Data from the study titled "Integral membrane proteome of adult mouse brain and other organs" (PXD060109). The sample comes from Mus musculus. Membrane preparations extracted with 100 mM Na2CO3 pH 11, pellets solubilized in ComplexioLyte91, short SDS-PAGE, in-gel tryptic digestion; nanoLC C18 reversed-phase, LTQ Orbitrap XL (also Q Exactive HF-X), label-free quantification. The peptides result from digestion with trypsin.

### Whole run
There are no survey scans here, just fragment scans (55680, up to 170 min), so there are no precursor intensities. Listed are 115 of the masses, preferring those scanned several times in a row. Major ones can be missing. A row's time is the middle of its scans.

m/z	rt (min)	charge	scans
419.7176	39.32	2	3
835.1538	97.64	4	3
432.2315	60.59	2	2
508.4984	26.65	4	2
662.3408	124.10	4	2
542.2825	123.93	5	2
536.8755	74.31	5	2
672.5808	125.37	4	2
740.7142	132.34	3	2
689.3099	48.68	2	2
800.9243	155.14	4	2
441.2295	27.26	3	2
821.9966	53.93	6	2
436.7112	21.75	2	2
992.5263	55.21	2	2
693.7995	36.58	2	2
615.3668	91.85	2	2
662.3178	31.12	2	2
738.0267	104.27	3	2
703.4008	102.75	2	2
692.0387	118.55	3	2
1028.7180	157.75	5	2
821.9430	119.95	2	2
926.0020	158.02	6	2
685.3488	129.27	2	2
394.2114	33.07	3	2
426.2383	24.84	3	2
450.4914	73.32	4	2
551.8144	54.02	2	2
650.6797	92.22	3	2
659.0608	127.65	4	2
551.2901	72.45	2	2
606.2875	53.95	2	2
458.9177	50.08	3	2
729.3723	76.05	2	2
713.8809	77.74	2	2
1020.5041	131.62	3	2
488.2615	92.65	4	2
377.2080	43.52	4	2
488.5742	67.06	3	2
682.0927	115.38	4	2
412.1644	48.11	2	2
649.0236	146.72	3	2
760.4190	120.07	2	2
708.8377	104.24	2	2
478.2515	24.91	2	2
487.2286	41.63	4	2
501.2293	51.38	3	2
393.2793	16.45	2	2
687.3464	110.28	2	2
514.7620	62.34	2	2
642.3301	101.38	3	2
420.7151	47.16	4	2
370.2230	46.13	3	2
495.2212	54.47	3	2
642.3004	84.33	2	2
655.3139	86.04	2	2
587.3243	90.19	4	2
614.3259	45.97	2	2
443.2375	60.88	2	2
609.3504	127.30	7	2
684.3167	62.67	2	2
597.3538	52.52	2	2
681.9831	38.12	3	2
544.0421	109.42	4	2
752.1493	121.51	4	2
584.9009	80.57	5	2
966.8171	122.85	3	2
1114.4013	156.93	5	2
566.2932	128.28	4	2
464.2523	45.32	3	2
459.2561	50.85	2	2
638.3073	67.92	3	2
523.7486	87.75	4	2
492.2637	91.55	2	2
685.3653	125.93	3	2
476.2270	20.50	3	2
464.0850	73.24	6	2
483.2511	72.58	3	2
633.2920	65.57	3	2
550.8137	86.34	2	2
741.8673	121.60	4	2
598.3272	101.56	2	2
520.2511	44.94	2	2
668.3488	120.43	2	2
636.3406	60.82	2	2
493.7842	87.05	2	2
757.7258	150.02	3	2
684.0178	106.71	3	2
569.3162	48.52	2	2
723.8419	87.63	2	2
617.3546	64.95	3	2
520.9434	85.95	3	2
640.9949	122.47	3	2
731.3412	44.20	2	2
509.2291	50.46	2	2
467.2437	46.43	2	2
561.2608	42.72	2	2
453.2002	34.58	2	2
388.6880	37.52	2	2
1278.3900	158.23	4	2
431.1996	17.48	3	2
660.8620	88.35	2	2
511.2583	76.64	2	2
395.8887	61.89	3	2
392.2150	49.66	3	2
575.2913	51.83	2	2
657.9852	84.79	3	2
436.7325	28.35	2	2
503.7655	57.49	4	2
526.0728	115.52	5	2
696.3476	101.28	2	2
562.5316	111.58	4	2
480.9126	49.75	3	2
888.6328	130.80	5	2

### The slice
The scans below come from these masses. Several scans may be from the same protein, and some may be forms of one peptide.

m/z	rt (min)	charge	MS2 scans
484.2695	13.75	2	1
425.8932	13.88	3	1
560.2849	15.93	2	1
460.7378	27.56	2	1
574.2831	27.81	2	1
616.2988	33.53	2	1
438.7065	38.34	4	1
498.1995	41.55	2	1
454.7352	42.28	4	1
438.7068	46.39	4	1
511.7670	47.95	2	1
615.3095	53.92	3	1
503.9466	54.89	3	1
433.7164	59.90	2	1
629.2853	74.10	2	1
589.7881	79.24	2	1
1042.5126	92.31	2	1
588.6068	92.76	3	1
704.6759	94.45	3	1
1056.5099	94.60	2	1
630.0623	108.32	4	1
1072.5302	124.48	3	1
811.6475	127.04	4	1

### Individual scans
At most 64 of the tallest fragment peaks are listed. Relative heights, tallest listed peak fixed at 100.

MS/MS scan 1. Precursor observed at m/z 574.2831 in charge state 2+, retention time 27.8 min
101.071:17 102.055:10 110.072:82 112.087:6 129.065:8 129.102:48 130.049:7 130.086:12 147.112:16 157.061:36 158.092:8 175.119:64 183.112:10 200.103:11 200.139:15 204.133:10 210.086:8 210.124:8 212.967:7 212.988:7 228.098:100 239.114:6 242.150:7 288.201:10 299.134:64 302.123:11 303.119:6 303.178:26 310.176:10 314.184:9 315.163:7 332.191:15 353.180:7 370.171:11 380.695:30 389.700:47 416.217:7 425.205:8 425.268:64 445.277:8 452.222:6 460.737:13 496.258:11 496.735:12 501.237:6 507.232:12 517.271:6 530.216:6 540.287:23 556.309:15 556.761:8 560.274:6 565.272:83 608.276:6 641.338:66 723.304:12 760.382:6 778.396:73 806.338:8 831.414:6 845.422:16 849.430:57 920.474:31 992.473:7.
Ranked matches:
  [+27.9949]-QAAAHTDHLR: high
Assignments:
101.071  imm(Q)
110.072  imm(H)
112.087  imm(R-NH3)
129.065  a1
157.061  b1
158.092  y1-NH3
175.119  y1
200.103  a2
210.086  b2-H2O
228.098  b2
239.114  int. HT
288.201  y2
299.134  b3
370.171  b4
380.695  y6-H2O^2
389.700  y6^2
416.217  y7-H2O^2
452.222  y8-NH3^2
460.737  y8^2
496.258  y9^2
507.232  b5
540.287  y4
565.272  precursor-H2O^2
608.276  b6
641.338  y5
723.304  b7
760.382  y6-H2O
778.396  y6
831.414  y7-H2O
849.430  y7
920.474  y8

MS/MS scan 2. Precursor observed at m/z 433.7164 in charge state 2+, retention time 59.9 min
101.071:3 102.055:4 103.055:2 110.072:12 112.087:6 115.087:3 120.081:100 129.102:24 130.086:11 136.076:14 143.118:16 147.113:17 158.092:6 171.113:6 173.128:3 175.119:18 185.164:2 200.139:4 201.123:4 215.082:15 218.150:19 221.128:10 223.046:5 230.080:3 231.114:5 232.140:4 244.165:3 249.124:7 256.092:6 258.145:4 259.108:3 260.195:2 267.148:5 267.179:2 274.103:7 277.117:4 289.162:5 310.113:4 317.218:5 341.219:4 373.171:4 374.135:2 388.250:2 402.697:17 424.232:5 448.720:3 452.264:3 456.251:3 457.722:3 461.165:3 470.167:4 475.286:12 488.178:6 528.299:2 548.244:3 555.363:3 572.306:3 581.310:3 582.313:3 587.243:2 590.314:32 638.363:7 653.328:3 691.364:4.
Ranked matches:
  [+27.9949]-TFDSAVAK: moderate
  T[+27.9949]FDSAVAK: very low
Assignments for the first candidate:
102.055  a1
120.081  imm(F)
129.102  y1-H2O
130.086  y1-NH3
143.118  int. AV-CO
147.113  y1
171.113  int. AV
200.139  y2-H2O
201.123  y2-NH3
218.150  y2
249.124  a2
256.092  int. DSA-H2O
258.145  int. SAV
259.108  b2-H2O
274.103  int. DSA
277.117  b2
317.218  y3
373.171  int. DSAV
374.135  b3-H2O
461.165  b4-H2O
475.286  y5
572.306  y6-H2O
590.314  y6

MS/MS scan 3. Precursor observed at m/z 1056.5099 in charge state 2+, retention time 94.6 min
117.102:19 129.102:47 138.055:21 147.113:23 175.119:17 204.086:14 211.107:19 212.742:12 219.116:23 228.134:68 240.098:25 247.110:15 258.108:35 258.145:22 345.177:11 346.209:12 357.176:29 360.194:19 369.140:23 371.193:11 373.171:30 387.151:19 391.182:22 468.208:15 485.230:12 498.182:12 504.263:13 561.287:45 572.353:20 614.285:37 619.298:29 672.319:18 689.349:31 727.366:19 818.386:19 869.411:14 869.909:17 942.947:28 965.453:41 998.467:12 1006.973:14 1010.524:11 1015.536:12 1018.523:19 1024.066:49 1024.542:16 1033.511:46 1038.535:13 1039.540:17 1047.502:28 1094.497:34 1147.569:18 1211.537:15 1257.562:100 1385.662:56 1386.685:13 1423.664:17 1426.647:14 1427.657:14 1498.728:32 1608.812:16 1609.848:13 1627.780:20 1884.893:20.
Ranked matches:
  VQEQELKYEFEQGLS[+27.9949]EK: high
Assignments:
129.102  y1-H2O
147.113  y1
211.107  b2-NH3
228.134  b2
240.098  int. QE-H2O
258.108  int. QE
258.145  y2-H2O
357.176  b3
369.140  int. EQE-H2O
371.193  int. QEL
373.171  y3-H2O
387.151  int. EQE
391.182  y3
468.208  b4-NH3
485.230  b4
504.263  y4
561.287  y5
614.285  b5
672.319  y6-NH3
689.349  y6
727.366  b6
818.386  y7
869.411  y14-H2O^2
869.909  y14-NH3^2
942.947  y15^2
965.453  y8
998.467  y16-NH3^2
1006.973  y16^2
1018.523  b8
1047.502  precursor-H2O^2
1094.497  y9
1147.569  b9
1257.562  y10
1385.662  y11
1423.664  b11
1498.728  y12
1627.780  y13
1884.893  y15

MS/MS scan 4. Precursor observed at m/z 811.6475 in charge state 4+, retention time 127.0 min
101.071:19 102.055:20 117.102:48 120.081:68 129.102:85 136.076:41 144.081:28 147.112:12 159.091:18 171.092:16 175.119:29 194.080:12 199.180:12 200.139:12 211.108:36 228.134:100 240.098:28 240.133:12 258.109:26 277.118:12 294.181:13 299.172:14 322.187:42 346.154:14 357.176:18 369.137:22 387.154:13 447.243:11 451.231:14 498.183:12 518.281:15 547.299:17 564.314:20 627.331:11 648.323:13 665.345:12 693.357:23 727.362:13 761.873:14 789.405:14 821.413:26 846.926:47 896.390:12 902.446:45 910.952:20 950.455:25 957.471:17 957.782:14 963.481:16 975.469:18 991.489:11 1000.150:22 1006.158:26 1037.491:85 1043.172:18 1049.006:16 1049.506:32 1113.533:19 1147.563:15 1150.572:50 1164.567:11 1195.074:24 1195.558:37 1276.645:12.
Against scan 3, the neutral mass is about 1131.56 Da heavier. Recurring here: scan 3's b2, b3, b6 and b9.
Ranked matches:
  VQEQELKYEFEQGLS[+27.9949]EKLSEQELEFR: high
Assignments:
101.071  imm(Q)
102.055  imm(E)
120.081  imm(F)
136.076  imm(Y)
175.119  y1
200.139  a2
211.108  b2-NH3
228.134  b2
240.098  int. QE-H2O
258.109  int. QE
277.118  int. EF
299.172  int. QGL
322.187  y2
357.176  b3
387.154  int. EQE
451.231  y3
564.314  y4
693.357  y5
727.362  b6
761.873  y12^2
821.413  y6
846.926  y14^2
902.446  y15-NH3^2
910.952  y15^2
950.455  y7
975.469  y16^2
1006.158  y24^3
1037.491  y8
1049.006  y17^2
1049.506  y17^2 iso1
1113.533  y18^2
1147.563  b9
1150.572  y9
1195.074  y19^2

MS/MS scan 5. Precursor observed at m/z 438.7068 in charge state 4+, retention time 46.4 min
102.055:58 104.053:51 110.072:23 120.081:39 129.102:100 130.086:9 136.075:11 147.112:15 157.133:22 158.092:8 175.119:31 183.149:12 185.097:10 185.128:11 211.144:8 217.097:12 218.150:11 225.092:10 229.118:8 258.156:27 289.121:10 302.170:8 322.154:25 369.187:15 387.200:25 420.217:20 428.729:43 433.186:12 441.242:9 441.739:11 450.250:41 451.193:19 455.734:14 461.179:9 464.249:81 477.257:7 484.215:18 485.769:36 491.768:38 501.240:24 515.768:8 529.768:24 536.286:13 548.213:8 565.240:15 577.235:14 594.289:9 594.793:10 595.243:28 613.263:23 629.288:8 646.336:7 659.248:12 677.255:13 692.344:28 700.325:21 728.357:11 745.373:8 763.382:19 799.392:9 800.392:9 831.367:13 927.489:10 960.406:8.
Ranked matches:
  KVEEVRDAMENEM[+15.9949]R: very high
Assignments:
102.055  imm(E)
104.053  imm(M)
158.092  y1-NH3
175.119  y1
211.144  b2-NH3
217.097  y3-H2O^2
258.156  y2-CH4SO
322.154  y2
387.200  y3-CH4SO
420.217  b7-NH3^2
428.729  b7^2
433.186  y3-H2O
451.193  y3
455.734  b8-NH3^2
464.249  b8^2
501.240  y4-CH4SO
529.768  b9^2
548.213  y4-NH3
565.240  y4
594.289  b10^2
594.793  b10^2 iso1
677.255  y5-NH3
927.489  b8

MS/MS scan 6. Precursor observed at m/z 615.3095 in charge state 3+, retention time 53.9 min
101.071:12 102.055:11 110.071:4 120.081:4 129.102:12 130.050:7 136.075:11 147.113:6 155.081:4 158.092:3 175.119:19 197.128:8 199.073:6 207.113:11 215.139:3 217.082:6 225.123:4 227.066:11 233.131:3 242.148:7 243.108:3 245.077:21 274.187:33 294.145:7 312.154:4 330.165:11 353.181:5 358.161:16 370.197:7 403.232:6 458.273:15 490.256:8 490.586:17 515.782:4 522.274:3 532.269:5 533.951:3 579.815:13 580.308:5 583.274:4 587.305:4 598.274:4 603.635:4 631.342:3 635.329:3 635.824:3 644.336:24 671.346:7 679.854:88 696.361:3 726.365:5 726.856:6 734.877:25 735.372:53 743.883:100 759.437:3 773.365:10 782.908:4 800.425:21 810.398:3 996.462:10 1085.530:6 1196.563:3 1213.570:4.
Ranked matches:
  [+27.9949]-SEIQAEQDRKVEEVR: moderate
  S[+27.9949]EIQAEQDRKVEEVR: very low
Assignments for the first candidate:
101.071  imm(Q)
102.055  imm(E)
158.092  y1-NH3
175.119  y1
217.082  a2
227.066  b2-H2O
242.148  int. IQ
245.077  b2
274.187  y2
330.165  a3
358.161  b3
403.232  y3
458.273  y7^2
515.782  y8^2
532.269  y4
533.951  y13^3
579.815  y9^2
631.342  y5
635.329  y10-H2O^2
635.824  y10-NH3^2
644.336  y10^2
671.346  y11-NH3^2
679.854  y11^2
734.877  y12-H2O^2
735.372  y12-NH3^2
743.883  y12^2
759.437  y6
800.425  y13^2
1196.563  b10-NH3
1213.570  b10

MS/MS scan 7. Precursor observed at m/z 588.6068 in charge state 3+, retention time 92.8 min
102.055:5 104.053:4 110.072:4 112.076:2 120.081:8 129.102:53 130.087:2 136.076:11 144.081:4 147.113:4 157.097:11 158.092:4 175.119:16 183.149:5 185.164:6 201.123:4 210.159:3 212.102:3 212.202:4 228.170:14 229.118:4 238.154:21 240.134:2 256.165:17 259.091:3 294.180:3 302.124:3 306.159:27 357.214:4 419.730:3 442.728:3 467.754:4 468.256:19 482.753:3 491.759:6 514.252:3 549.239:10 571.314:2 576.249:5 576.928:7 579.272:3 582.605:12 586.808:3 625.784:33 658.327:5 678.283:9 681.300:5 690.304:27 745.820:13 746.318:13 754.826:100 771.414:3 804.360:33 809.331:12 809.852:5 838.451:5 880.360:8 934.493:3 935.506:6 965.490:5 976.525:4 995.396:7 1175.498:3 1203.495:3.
Ranked matches:
  [+27.9949]-KVEEVRDAMENEMR: high
Assignments:
102.055  imm(E)
104.053  imm(M)
129.102  a1
157.097  b1
158.092  y1-NH3
175.119  y1
201.123  int. VE-CO
228.170  a2
229.118  int. VE
238.154  b2-H2O
256.165  b2
259.091  int. EE
306.159  y2
357.214  a3
442.728  b7^2
514.252  b4
549.239  y4
576.249  y9^2
582.605  precursor-H2O^3
625.784  y10^2
678.283  y5
681.300  y11-H2O^2
690.304  y11^2
745.820  y12-H2O^2
746.318  y12-NH3^2
754.826  y12^2
804.360  y13^2
809.331  y6
880.360  y7
995.396  y8

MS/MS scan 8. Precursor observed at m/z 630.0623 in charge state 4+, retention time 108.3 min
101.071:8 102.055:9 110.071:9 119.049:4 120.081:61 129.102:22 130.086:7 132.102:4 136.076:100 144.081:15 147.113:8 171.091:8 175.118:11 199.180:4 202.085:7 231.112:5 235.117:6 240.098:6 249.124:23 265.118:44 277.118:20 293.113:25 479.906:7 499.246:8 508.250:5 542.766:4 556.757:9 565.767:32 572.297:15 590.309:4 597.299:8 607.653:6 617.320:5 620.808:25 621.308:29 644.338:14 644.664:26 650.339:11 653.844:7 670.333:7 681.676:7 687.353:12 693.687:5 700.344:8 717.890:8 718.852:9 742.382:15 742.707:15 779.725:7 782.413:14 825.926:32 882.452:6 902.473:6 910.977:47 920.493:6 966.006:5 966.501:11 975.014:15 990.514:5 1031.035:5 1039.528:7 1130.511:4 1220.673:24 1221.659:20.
Ranked matches:
  YEFEQGLSEKLSEQELEFRR: very high
Assignments:
101.071  imm(Q)
102.055  imm(E)
120.081  imm(F)
136.076  imm(Y)
175.118  y1
249.124  int. EF-CO
265.118  a2
277.118  int. EF
293.113  b2
590.309  y4-NH3
597.299  y9^2
607.653  y15^3
650.339  y16^3
653.844  y10^2
717.890  y11^2
742.382  y18^3
782.413  y12^2
825.926  y13^2
882.452  y14^2
902.473  y15-NH3^2
910.977  y15^2
966.006  y16-H2O^2
966.501  y16-NH3^2
975.014  y16^2
1031.035  y17-NH3^2
1039.528  y17^2

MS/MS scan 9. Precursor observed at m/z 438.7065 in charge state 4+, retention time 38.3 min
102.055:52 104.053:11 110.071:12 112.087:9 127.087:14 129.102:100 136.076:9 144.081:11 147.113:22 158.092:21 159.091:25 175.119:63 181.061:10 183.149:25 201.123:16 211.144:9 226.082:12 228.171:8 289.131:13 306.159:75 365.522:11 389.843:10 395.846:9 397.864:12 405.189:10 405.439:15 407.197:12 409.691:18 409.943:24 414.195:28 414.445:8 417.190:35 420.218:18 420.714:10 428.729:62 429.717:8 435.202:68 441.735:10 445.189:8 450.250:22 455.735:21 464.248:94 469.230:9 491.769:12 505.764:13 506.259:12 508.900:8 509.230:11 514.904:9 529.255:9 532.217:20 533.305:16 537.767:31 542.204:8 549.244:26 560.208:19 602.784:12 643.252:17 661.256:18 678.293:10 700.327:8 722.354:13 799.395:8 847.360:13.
Same precursor as scan 5, but 8 min earlier. A modification may sit on another residue here, which would move the fragments between the two sites. Shared peaks include that scan's b7^2, b8^2 and y1.
Ranked matches:
  KVEEVRDAM[+15.9949]ENEMR: very high
Assignments:
102.055  imm(E)
104.053  imm(M)
112.087  imm(R-NH3)
158.092  y1-NH3
175.119  y1
211.144  b2-NH3
228.171  b2
289.131  y2-NH3
306.159  y2
417.190  y3-H2O
420.218  b7-NH3^2
428.729  b7^2
435.202  y3
455.735  b8-NH3^2
464.248  b8^2
469.230  b4-NH3
529.255  b9-NH3^2
532.217  y4-NH3
537.767  b9^2
549.244  y4
661.256  y5-NH3
678.293  y5

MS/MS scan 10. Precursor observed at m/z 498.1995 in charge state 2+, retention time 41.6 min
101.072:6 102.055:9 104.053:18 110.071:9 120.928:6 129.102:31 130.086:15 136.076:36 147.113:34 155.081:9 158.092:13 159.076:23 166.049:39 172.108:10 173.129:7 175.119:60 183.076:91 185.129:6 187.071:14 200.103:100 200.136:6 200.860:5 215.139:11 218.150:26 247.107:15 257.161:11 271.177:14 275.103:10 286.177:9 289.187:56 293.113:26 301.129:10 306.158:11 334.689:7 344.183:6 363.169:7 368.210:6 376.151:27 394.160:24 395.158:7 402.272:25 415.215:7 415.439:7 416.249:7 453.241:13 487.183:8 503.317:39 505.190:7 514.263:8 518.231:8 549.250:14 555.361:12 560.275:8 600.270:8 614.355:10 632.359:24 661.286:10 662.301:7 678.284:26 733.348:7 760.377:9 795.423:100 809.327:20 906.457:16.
Against scan 9, this peptide measures about 756.41 Da lighter. Shared peaks include that scan's y1, y2, y4 and y5.
Ranked matches:
  DAMENEMR: very high
Assignments:
102.055  imm(E)
104.053  imm(M)
158.092  y1-NH3
159.076  a2
175.119  y1
187.071  b2
306.158  y2
549.250  y4
678.284  y5
809.327  y6

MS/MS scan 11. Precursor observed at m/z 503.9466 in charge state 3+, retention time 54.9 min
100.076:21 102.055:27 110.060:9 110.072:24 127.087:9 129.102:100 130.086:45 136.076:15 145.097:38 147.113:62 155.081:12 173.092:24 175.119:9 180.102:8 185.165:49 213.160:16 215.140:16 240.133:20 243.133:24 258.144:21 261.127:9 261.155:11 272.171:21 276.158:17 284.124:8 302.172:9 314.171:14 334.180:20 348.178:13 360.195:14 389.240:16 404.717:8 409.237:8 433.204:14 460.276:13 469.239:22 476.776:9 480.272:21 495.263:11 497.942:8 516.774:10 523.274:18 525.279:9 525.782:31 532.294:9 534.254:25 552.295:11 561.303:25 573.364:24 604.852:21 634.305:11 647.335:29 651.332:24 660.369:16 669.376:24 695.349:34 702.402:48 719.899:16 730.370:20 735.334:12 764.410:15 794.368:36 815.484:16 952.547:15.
Ranked matches:
  ATEKQHIELALEK: very high
Assignments:
102.055  imm(E)
110.072  imm(H)
129.102  y1-H2O
130.086  y1-NH3
145.097  a2
147.113  y1
155.081  b2-H2O
173.092  b2
215.140  int. IE-CO
243.133  int. IE
258.144  y2-H2O
276.158  y2
284.124  b3-H2O
314.171  int. ELA
348.178  b6^2
389.240  y3
404.717  b7^2
460.276  y4
469.239  b8^2
476.776  y8^2
480.272  y12^3
497.942  precursor-H2O^3
516.774  b9-H2O^2
525.782  b9^2
532.294  y9-NH3^2
552.295  b10-H2O^2
561.303  b10^2
573.364  y5
604.852  y10^2
660.369  y11-H2O^2
669.376  y11^2
695.349  b6
702.402  y6
719.899  y12^2
815.484  y7
952.547  y8

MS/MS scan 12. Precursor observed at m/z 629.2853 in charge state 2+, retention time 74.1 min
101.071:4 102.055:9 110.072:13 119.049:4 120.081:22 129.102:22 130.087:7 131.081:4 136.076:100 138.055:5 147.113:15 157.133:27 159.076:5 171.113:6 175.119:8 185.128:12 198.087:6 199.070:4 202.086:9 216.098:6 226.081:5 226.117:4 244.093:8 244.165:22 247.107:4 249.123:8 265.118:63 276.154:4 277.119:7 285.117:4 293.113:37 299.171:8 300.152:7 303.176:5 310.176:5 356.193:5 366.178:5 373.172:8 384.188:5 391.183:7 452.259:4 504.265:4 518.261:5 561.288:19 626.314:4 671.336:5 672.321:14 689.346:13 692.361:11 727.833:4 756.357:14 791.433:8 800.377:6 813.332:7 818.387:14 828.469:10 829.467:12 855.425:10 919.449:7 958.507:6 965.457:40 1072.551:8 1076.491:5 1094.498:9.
Relative to scan 3, the neutral mass is about 854.45 Da lighter. Recurring here: that scan's y1, y3, y4, y5, y6, y7, y8 and y9. Moved by the same mass: that scan's b9 to 293.113 (b2 here).
Ranked matches:
  YEFEQGLS[+27.9949]EK: high
Assignments:
101.071  imm(Q)
102.055  imm(E)
120.081  imm(F)
129.102  y1-H2O
130.087  y1-NH3
136.076  imm(Y)
147.113  y1
171.113  int. GL
249.123  int. EF-CO
265.118  a2
276.154  y2
277.119  int. EF
293.113  b2
299.171  int. QGL
373.172  y3-H2O
391.183  y3
504.265  y4
561.288  y5
671.336  y6-H2O
672.321  y6-NH3
689.346  y6
800.377  y7-H2O
818.387  y7
965.457  y8
1076.491  y9-H2O
1094.498  y9

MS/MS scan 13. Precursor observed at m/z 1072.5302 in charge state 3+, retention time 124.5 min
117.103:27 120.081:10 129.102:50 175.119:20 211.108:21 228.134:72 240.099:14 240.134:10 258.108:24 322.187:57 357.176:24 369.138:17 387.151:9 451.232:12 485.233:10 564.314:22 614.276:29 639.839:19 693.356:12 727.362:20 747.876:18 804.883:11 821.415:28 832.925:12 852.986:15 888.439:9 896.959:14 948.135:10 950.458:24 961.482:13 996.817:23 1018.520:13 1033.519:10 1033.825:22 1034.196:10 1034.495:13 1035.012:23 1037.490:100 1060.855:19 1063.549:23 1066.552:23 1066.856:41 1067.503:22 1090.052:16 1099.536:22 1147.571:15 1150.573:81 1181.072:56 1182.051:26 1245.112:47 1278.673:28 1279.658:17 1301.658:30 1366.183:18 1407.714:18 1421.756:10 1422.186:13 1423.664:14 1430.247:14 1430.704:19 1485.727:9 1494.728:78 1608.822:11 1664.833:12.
Compared with scan 4, this peptide measures about 27.99 Da lighter. Shared peaks include that scan's y2, y3, y4, y5, y6, y7, y8 and y9. Shifted by that mass, divided by the ion's charge: that scan's y12^2 to 747.876, y14^2 to 832.925, y15^2 to 896.959, y16^2 to 961.482, y17^2 to 1035.012.
Ranked matches:
  VQEQELKYEFEQGLSEKLSEQELEFR: very high
Assignments:
120.081  imm(F)
175.119  y1
211.108  b2-NH3
228.134  b2
240.099  int. QE-H2O
258.108  int. QE
322.187  y2
357.176  b3
369.138  int. EQE-H2O
387.151  int. EQE
451.232  y3
485.233  b4
564.314  y4
614.276  b5
639.839  y10^2
693.356  y5
727.362  b6
747.876  y12^2
804.883  b13^2
821.415  y6
832.925  y14^2
888.439  y15-NH3^2
896.959  y15^2
950.458  y7
961.482  y16^2
996.817  y24^3
1018.520  b8
1033.519  b17^2
1035.012  y17^2
1037.490  y8
1066.856  precursor-NH3^3
1090.052  b18^2
1099.536  y18^2
1147.571  b9
1150.573  y9
1181.072  y19^2
1245.112  y20^2
1278.673  y10
1301.658  y21^2
1366.183  y22^2
1407.714  y11
1423.664  b11
1485.727  y24-H2O^2
1494.728  y12
1664.833  y14

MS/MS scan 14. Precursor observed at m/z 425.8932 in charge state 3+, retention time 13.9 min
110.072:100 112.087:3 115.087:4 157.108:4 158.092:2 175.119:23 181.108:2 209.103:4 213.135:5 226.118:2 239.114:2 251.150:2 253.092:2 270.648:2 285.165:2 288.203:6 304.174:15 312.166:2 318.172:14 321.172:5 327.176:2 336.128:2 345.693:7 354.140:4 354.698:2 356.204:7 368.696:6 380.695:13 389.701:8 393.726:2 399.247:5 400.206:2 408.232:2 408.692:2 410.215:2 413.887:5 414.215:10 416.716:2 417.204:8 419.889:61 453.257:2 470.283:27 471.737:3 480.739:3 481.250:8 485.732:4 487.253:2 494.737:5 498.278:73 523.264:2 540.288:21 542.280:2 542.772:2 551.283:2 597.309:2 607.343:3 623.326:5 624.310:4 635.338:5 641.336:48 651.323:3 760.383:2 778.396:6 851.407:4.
Against scan 1, this peptide measures about 128.11 Da heavier. Shared peaks include that scan's y1, y2, y4, y5, y6 and y6^2. Moved by the same mass: scan 1's b1 to 285.165 (b2 here), b2 to 356.204 (b3 here), b4 to 498.278 (b5 here), b5 to 635.338 (b6 here), b7 to 851.407 (b8 here).
Ranked matches:
  RQAAAHTDHLR: very high
Assignments:
110.072  imm(H)
112.087  imm(R-NH3)
157.108  y1-H2O
158.092  y1-NH3
175.119  y1
181.108  int. AH-CO
209.103  int. AH
213.135  y3^2
239.114  int. HT
251.150  int. HL
253.092  int. DH
270.648  y4^2
285.165  b2
288.203  y2
312.166  y5-H2O^2
318.172  b6^2
321.172  y5^2
336.128  int. HTD-H2O
354.140  int. HTD
356.204  b3
368.696  b7^2
380.695  y6-H2O^2
389.701  y6^2
408.232  y3-NH3
410.215  b4-NH3
417.204  b8-H2O^2
419.889  precursor-H2O^3
470.283  a5
481.250  b5-NH3
485.732  b9-H2O^2
487.253  y9-H2O^2
494.737  b9^2
498.278  b5
523.264  y4-NH3
540.288  y4
542.280  b10-H2O^2
542.772  b10-NH3^2
551.283  b10^2
607.343  a6
623.326  y5-H2O
624.310  y5-NH3
635.338  b6
641.336  y5
760.383  y6-H2O
778.396  y6
851.407  b8

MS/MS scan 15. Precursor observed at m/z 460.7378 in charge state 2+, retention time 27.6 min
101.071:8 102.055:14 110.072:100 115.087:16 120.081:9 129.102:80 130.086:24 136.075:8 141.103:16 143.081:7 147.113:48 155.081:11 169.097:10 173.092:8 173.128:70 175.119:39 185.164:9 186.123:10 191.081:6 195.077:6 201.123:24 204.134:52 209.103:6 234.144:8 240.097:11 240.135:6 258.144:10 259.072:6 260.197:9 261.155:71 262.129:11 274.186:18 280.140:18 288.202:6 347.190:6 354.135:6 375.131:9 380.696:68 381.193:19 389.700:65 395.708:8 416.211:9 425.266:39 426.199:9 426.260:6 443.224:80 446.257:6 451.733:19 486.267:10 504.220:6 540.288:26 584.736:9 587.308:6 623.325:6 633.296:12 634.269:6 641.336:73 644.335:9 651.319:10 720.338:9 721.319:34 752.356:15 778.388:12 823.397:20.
Against scan 14, this peptide measures about 355.20 Da lighter. Shared peaks include scan 14's y1, y2, y4, y5, y6 and y6^2. Shifted by that mass: that scan's b5 to 143.081 (b2 here), b6 to 280.140 (b3 here).
Ranked matches:
  AAHTDHLR: very high
Assignments:
110.072  imm(H)
115.087  a2
143.081  b2
175.119  y1
262.129  b3-H2O
280.140  b3
288.202  y2
380.696  y6-H2O^2
389.700  y6^2
416.211  y7-H2O^2
425.266  y3
451.733  precursor-H2O^2
540.288  y4
623.325  y5-H2O
641.336  y5
778.388  y6

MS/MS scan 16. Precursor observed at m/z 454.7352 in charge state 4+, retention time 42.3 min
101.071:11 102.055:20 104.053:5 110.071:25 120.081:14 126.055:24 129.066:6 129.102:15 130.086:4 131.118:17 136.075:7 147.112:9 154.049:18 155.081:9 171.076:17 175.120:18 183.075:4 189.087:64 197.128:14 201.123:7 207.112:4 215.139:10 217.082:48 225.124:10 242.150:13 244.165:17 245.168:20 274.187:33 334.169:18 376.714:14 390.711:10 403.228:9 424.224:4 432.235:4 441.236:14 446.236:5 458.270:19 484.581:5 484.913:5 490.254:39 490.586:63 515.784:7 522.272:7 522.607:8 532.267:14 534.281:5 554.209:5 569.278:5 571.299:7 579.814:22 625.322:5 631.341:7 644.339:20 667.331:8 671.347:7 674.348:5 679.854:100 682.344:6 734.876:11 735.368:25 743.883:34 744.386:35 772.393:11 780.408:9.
Ranked matches:
  SEIQAEQDRKVEEVR: very high
Assignments:
101.071  imm(Q)
102.055  imm(E)
175.120  y1
189.087  a2
217.082  b2
242.150  int. IQ
274.187  y2
403.228  y3
458.270  y7^2
515.784  y8^2
532.267  y4
571.299  y9-NH3^2
579.814  y9^2
631.341  y5
644.339  y10^2
671.347  y11-NH3^2
679.854  y11^2
734.876  y12-H2O^2
735.368  y12-NH3^2
743.883  y12^2
744.386  y12^2 iso1

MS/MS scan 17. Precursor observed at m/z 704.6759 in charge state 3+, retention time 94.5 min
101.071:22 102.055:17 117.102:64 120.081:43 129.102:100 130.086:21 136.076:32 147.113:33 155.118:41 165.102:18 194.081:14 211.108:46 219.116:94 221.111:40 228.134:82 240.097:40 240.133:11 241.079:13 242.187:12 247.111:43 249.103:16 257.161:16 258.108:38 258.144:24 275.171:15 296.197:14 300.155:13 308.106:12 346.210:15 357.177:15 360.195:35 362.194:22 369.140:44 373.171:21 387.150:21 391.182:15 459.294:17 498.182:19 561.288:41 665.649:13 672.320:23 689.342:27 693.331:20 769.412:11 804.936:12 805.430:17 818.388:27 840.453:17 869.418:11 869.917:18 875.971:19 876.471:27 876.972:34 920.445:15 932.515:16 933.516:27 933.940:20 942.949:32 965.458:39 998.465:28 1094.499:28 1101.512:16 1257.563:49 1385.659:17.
Same neutral mass as scan 3, at another charge and at about the same time. Shared peaks include scan 3's y5, y6, y7, y8, y9, y10, y11 and y15^2.
Ranked matches:
  VQEQELKYEFEQGLS[+27.9949]EK: high
Assignments:
101.071  imm(Q)
102.055  imm(E)
120.081  imm(F)
129.102  y1-H2O
130.086  y1-NH3
136.076  imm(Y)
147.113  y1
211.108  b2-NH3
228.134  b2
240.097  int. QE-H2O
242.187  int. LK
258.108  int. QE
258.144  y2-H2O
357.177  b3
369.140  int. EQE-H2O
373.171  y3-H2O
387.150  int. EQE
391.182  y3
561.288  y5
672.320  y6-NH3
689.342  y6
693.331  y11^2
818.388  y7
869.418  y14-H2O^2
869.917  y14-NH3^2
933.940  y15-H2O^2
942.949  y15^2
965.458  y8
998.465  y16-NH3^2
1094.499  y9
1257.563  y10
1385.659  y11

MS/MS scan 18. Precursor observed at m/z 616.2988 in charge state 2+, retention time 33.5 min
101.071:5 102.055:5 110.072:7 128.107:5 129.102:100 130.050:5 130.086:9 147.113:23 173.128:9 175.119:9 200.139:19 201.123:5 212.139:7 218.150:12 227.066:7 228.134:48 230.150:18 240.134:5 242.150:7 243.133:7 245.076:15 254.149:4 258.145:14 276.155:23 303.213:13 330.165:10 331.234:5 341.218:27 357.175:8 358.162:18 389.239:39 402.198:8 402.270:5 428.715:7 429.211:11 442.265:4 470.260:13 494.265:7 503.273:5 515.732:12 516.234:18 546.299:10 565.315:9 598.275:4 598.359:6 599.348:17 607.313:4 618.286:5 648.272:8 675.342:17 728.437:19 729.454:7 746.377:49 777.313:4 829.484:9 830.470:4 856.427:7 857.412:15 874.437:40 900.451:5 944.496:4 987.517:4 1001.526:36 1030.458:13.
Ranked matches:
  [+27.9949]-SEIQAEQDRK: low
  S[+27.9949]EIQAEQDRK: very low
Assignments for the first candidate:
101.071  imm(Q)
102.055  imm(E)
129.102  y1-H2O
130.086  y1-NH3
147.113  y1
227.066  b2-H2O
245.076  b2
303.213  y2
330.165  a3
358.162  b3
428.715  y7-H2O^2
429.211  y7-NH3^2
494.265  y8^2
546.299  y4
675.342  y5
746.377  y6
856.427  y7-H2O
857.412  y7-NH3
874.437  y7
987.517  y8

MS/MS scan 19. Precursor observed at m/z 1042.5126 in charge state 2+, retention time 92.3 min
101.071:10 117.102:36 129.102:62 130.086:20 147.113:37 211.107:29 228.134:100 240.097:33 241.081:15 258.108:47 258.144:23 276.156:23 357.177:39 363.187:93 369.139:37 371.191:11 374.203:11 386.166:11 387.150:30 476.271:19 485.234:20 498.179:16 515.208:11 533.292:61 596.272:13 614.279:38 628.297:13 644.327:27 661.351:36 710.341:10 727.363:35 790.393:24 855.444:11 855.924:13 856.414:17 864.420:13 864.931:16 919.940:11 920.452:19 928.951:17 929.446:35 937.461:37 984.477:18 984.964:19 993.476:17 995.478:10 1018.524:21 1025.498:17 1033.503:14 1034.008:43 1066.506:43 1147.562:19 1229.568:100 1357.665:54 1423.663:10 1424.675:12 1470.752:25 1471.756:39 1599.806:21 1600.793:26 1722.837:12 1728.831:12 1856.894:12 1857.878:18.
Compared with scan 3, the neutral mass is about 27.99 Da lighter. Recurring here: that scan's b3, b4, b5, b6, b8, b9, b11 and y1. Shifted by that mass: that scan's y3 to 363.187, y4 to 476.271, y5 to 533.292, y6 to 661.351, y7 to 790.393.
Ranked matches:
  VQEQELKYEFEQGLSEK: very high
Assignments:
101.071  imm(Q)
129.102  y1-H2O
130.086  y1-NH3
147.113  y1
211.107  b2-NH3
228.134  b2
240.097  int. QE-H2O
258.108  int. QE
258.144  y2-H2O
276.156  y2
357.177  b3
363.187  y3
369.139  int. EQE-H2O
371.191  int. QEL
386.166  int. QEQ
387.150  int. EQE
476.271  y4
485.234  b4
515.208  int. QEQE
533.292  y5
596.272  b5-H2O
614.279  b5
644.327  y6-NH3
661.351  y6
710.341  b6-NH3
727.363  b6
790.393  y7
864.420  y14^2
919.940  y15-H2O^2
928.951  y15^2
929.446  y15^2 iso1
937.461  y8
1018.524  b8
1033.503  precursor-H2O^2
1034.008  precursor-NH3^2
1066.506  y9
1147.562  b9
1229.568  y10
1357.665  y11
1423.663  b11
1424.675  b11 iso1
1470.752  y12
1471.756  y12 iso1
1856.894  y15

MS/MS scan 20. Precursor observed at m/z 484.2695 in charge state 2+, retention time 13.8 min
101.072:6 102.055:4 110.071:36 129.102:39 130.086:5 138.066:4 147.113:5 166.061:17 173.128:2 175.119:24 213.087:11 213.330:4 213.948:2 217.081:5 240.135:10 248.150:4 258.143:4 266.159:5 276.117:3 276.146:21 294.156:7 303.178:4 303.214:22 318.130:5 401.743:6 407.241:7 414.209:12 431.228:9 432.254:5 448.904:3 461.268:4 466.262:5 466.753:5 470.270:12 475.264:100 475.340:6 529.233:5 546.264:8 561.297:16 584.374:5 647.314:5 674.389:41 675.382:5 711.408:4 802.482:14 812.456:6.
Ranked matches:
  [+27.9949]-HKLEEKR: high
Assignments:
102.055  imm(E)
110.071  imm(H)
138.066  a1
166.061  b1
175.119  y1
240.135  int. EK-H2O
258.143  int. EK
266.159  a2
276.146  b2-H2O
294.156  b2
303.214  y2
401.743  y6^2
407.241  b3
432.254  y3
475.264  precursor-H2O^2
561.297  y4
647.314  b5-H2O
674.389  y5
802.482  y6

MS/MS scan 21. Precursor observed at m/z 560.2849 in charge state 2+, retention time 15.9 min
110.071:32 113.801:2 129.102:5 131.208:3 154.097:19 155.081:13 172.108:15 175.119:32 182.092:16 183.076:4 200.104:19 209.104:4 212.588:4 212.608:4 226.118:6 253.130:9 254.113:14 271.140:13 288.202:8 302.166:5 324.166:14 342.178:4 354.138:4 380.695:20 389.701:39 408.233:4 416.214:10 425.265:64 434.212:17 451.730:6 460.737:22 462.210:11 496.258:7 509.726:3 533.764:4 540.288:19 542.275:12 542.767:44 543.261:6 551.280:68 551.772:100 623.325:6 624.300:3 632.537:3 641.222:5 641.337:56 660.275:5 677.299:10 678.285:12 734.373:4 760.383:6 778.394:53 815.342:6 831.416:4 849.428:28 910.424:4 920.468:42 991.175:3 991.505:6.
Relative to scan 1, this peptide measures about 28.00 Da lighter. Recurring here: that scan's y4, y5, y6, y6^2, y7, y8, y8^2 and y9^2. Shifted by that mass: scan 1's b2 to 200.104, b3 to 271.140, b4 to 342.178.
Ranked matches:
  QAAAHTDHLR: very high
Assignments:
110.071  imm(H)
172.108  a2
175.119  y1
182.092  b2-H2O
183.076  b2-NH3
200.104  b2
209.104  int. AH
253.130  b3-H2O
254.113  b3-NH3
271.140  b3
288.202  y2
324.166  b4-H2O
342.178  b4
354.138  int. HTD
380.695  y6-H2O^2
389.701  y6^2
408.233  y3-NH3
416.214  y7-H2O^2
425.265  y3
451.730  y8-H2O^2
460.737  y8^2
462.210  b5-NH3
496.258  y9^2
540.288  y4
551.280  precursor-H2O^2
551.772  precursor-NH3^2
623.325  y5-H2O
641.337  y5
677.299  b7-H2O
678.285  b7-NH3
760.383  y6-H2O
778.394  y6
815.342  b8-NH3
831.416  y7-H2O
849.428  y7
920.468  y8
991.505  y9

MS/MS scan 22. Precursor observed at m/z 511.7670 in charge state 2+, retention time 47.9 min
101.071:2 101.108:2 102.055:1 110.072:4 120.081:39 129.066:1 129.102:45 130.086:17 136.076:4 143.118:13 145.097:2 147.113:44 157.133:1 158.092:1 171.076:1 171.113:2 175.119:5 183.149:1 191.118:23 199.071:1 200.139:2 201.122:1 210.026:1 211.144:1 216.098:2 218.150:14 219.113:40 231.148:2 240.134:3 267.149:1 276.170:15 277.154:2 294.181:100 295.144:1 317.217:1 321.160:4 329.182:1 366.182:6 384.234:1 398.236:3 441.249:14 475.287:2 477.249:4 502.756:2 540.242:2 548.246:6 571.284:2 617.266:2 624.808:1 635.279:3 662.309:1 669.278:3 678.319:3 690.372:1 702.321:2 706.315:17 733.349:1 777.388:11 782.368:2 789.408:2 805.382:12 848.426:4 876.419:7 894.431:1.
Ranked matches:
  RT[+27.9949]FDSAVAK: low
  [+27.9949]-RTFDSAVAK: very low
Assignments for the first candidate:
101.108  imm(K)
120.081  imm(F)
129.102  y1-H2O
130.086  y1-NH3
147.113  y1
200.139  y2-H2O
201.122  y2-NH3
218.150  y2
317.217  y3
329.182  int. SAVA
475.287  y5
502.756  precursor-H2O^2
548.246  b4
617.266  b5-H2O
635.279  b5
678.319  a6
706.315  b6
777.388  a7
805.382  b7
848.426  a8
876.419  b8

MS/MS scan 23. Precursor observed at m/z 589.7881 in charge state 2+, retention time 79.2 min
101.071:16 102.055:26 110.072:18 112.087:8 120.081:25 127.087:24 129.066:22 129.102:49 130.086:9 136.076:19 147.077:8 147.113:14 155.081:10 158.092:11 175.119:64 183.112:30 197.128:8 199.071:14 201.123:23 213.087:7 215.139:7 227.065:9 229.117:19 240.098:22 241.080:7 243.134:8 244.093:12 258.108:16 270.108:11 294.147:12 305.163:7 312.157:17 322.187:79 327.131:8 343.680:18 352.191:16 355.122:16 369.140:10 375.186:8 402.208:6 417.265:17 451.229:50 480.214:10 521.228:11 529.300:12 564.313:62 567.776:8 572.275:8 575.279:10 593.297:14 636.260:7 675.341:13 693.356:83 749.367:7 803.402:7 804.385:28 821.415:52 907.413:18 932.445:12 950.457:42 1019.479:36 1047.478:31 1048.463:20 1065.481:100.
Against scan 4, this peptide measures about 2065.00 Da lighter. The peaks in common include scan 4's y1, y2, y3, y4, y5, y6 and y7.
Ranked matches:
  LS[+27.9949]EQELEFR: high
Assignments:
101.071  imm(Q)
102.055  imm(E)
112.087  imm(R-NH3)
120.081  imm(F)
158.092  y1-NH3
175.119  y1
201.123  a2
215.139  int. EL-CO
229.117  b2
240.098  int. EQ-H2O
243.134  int. EL
258.108  int. EQ
305.163  y2-NH3
322.187  y2
402.208  y6-H2O^2
451.229  y3
564.313  y4
675.341  y5-H2O
693.356  y5
803.402  y6-H2O
804.385  y6-NH3
821.415  y6
932.445  y7-H2O
950.457  y7
1047.478  y8-H2O
1048.463  y8-NH3
1065.481  y8

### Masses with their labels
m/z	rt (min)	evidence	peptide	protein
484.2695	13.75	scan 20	[+27.9949]-HKLEEKR	Immt
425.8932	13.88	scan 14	RQAAAHTDHLR	Immt
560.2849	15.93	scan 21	QAAAHTDHLR	Immt
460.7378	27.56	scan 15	AAHTDHLR	Immt
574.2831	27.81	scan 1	[+27.9949]-QAAAHTDHLR	Immt
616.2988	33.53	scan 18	[+27.9949]-SEIQAEQDRK (site uncertain)	Immt
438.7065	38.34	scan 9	KVEEVRDAM[+15.9949]ENEMR	Immt
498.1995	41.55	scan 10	DAMENEMR	Immt
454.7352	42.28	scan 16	SEIQAEQDRKVEEVR	Immt
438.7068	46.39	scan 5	KVEEVRDAMENEM[+15.9949]R	Immt
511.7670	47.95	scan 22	RT[+27.9949]FDSAVAK (uncertain)	Immt, if the peptide is right
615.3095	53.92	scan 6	[+27.9949]-SEIQAEQDRKVEEVR (site uncertain)	Immt
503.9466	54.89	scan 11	ATEKQHIELALEK	Immt
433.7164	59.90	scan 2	[+27.9949]-TFDSAVAK (site uncertain)	Immt
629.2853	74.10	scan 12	YEFEQGLS[+27.9949]EK	Immt
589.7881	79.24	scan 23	LS[+27.9949]EQELEFR	Immt
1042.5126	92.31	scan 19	VQEQELKYEFEQGLSEK	Immt
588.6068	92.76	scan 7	[+27.9949]-KVEEVRDAMENEMR	Immt
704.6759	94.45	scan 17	VQEQELKYEFEQGLS[+27.9949]EK	Immt
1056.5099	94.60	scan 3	VQEQELKYEFEQGLS[+27.9949]EK	Immt
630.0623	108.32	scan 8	YEFEQGLSEKLSEQELEFRR	Immt
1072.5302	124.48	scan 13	VQEQELKYEFEQGLSEKLSEQELEFR	Immt
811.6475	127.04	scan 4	VQEQELKYEFEQGLS[+27.9949]EKLSEQELEFR	Immt

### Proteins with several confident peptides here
- Scans 1, 2, 3, 4, 5, 6, 7, 8, 9, 10, 11, 12, 13, 14, 15, 16, 17, 18, 19, 20, 21 and 23: 15 peptides of MICOS complex subunit Mic60 (Immt, Q8CAQ8). These scans cover residues 423-450, 457-479, 484-494 and 499-525 of its 757 residues. Scan 22 may belong here too.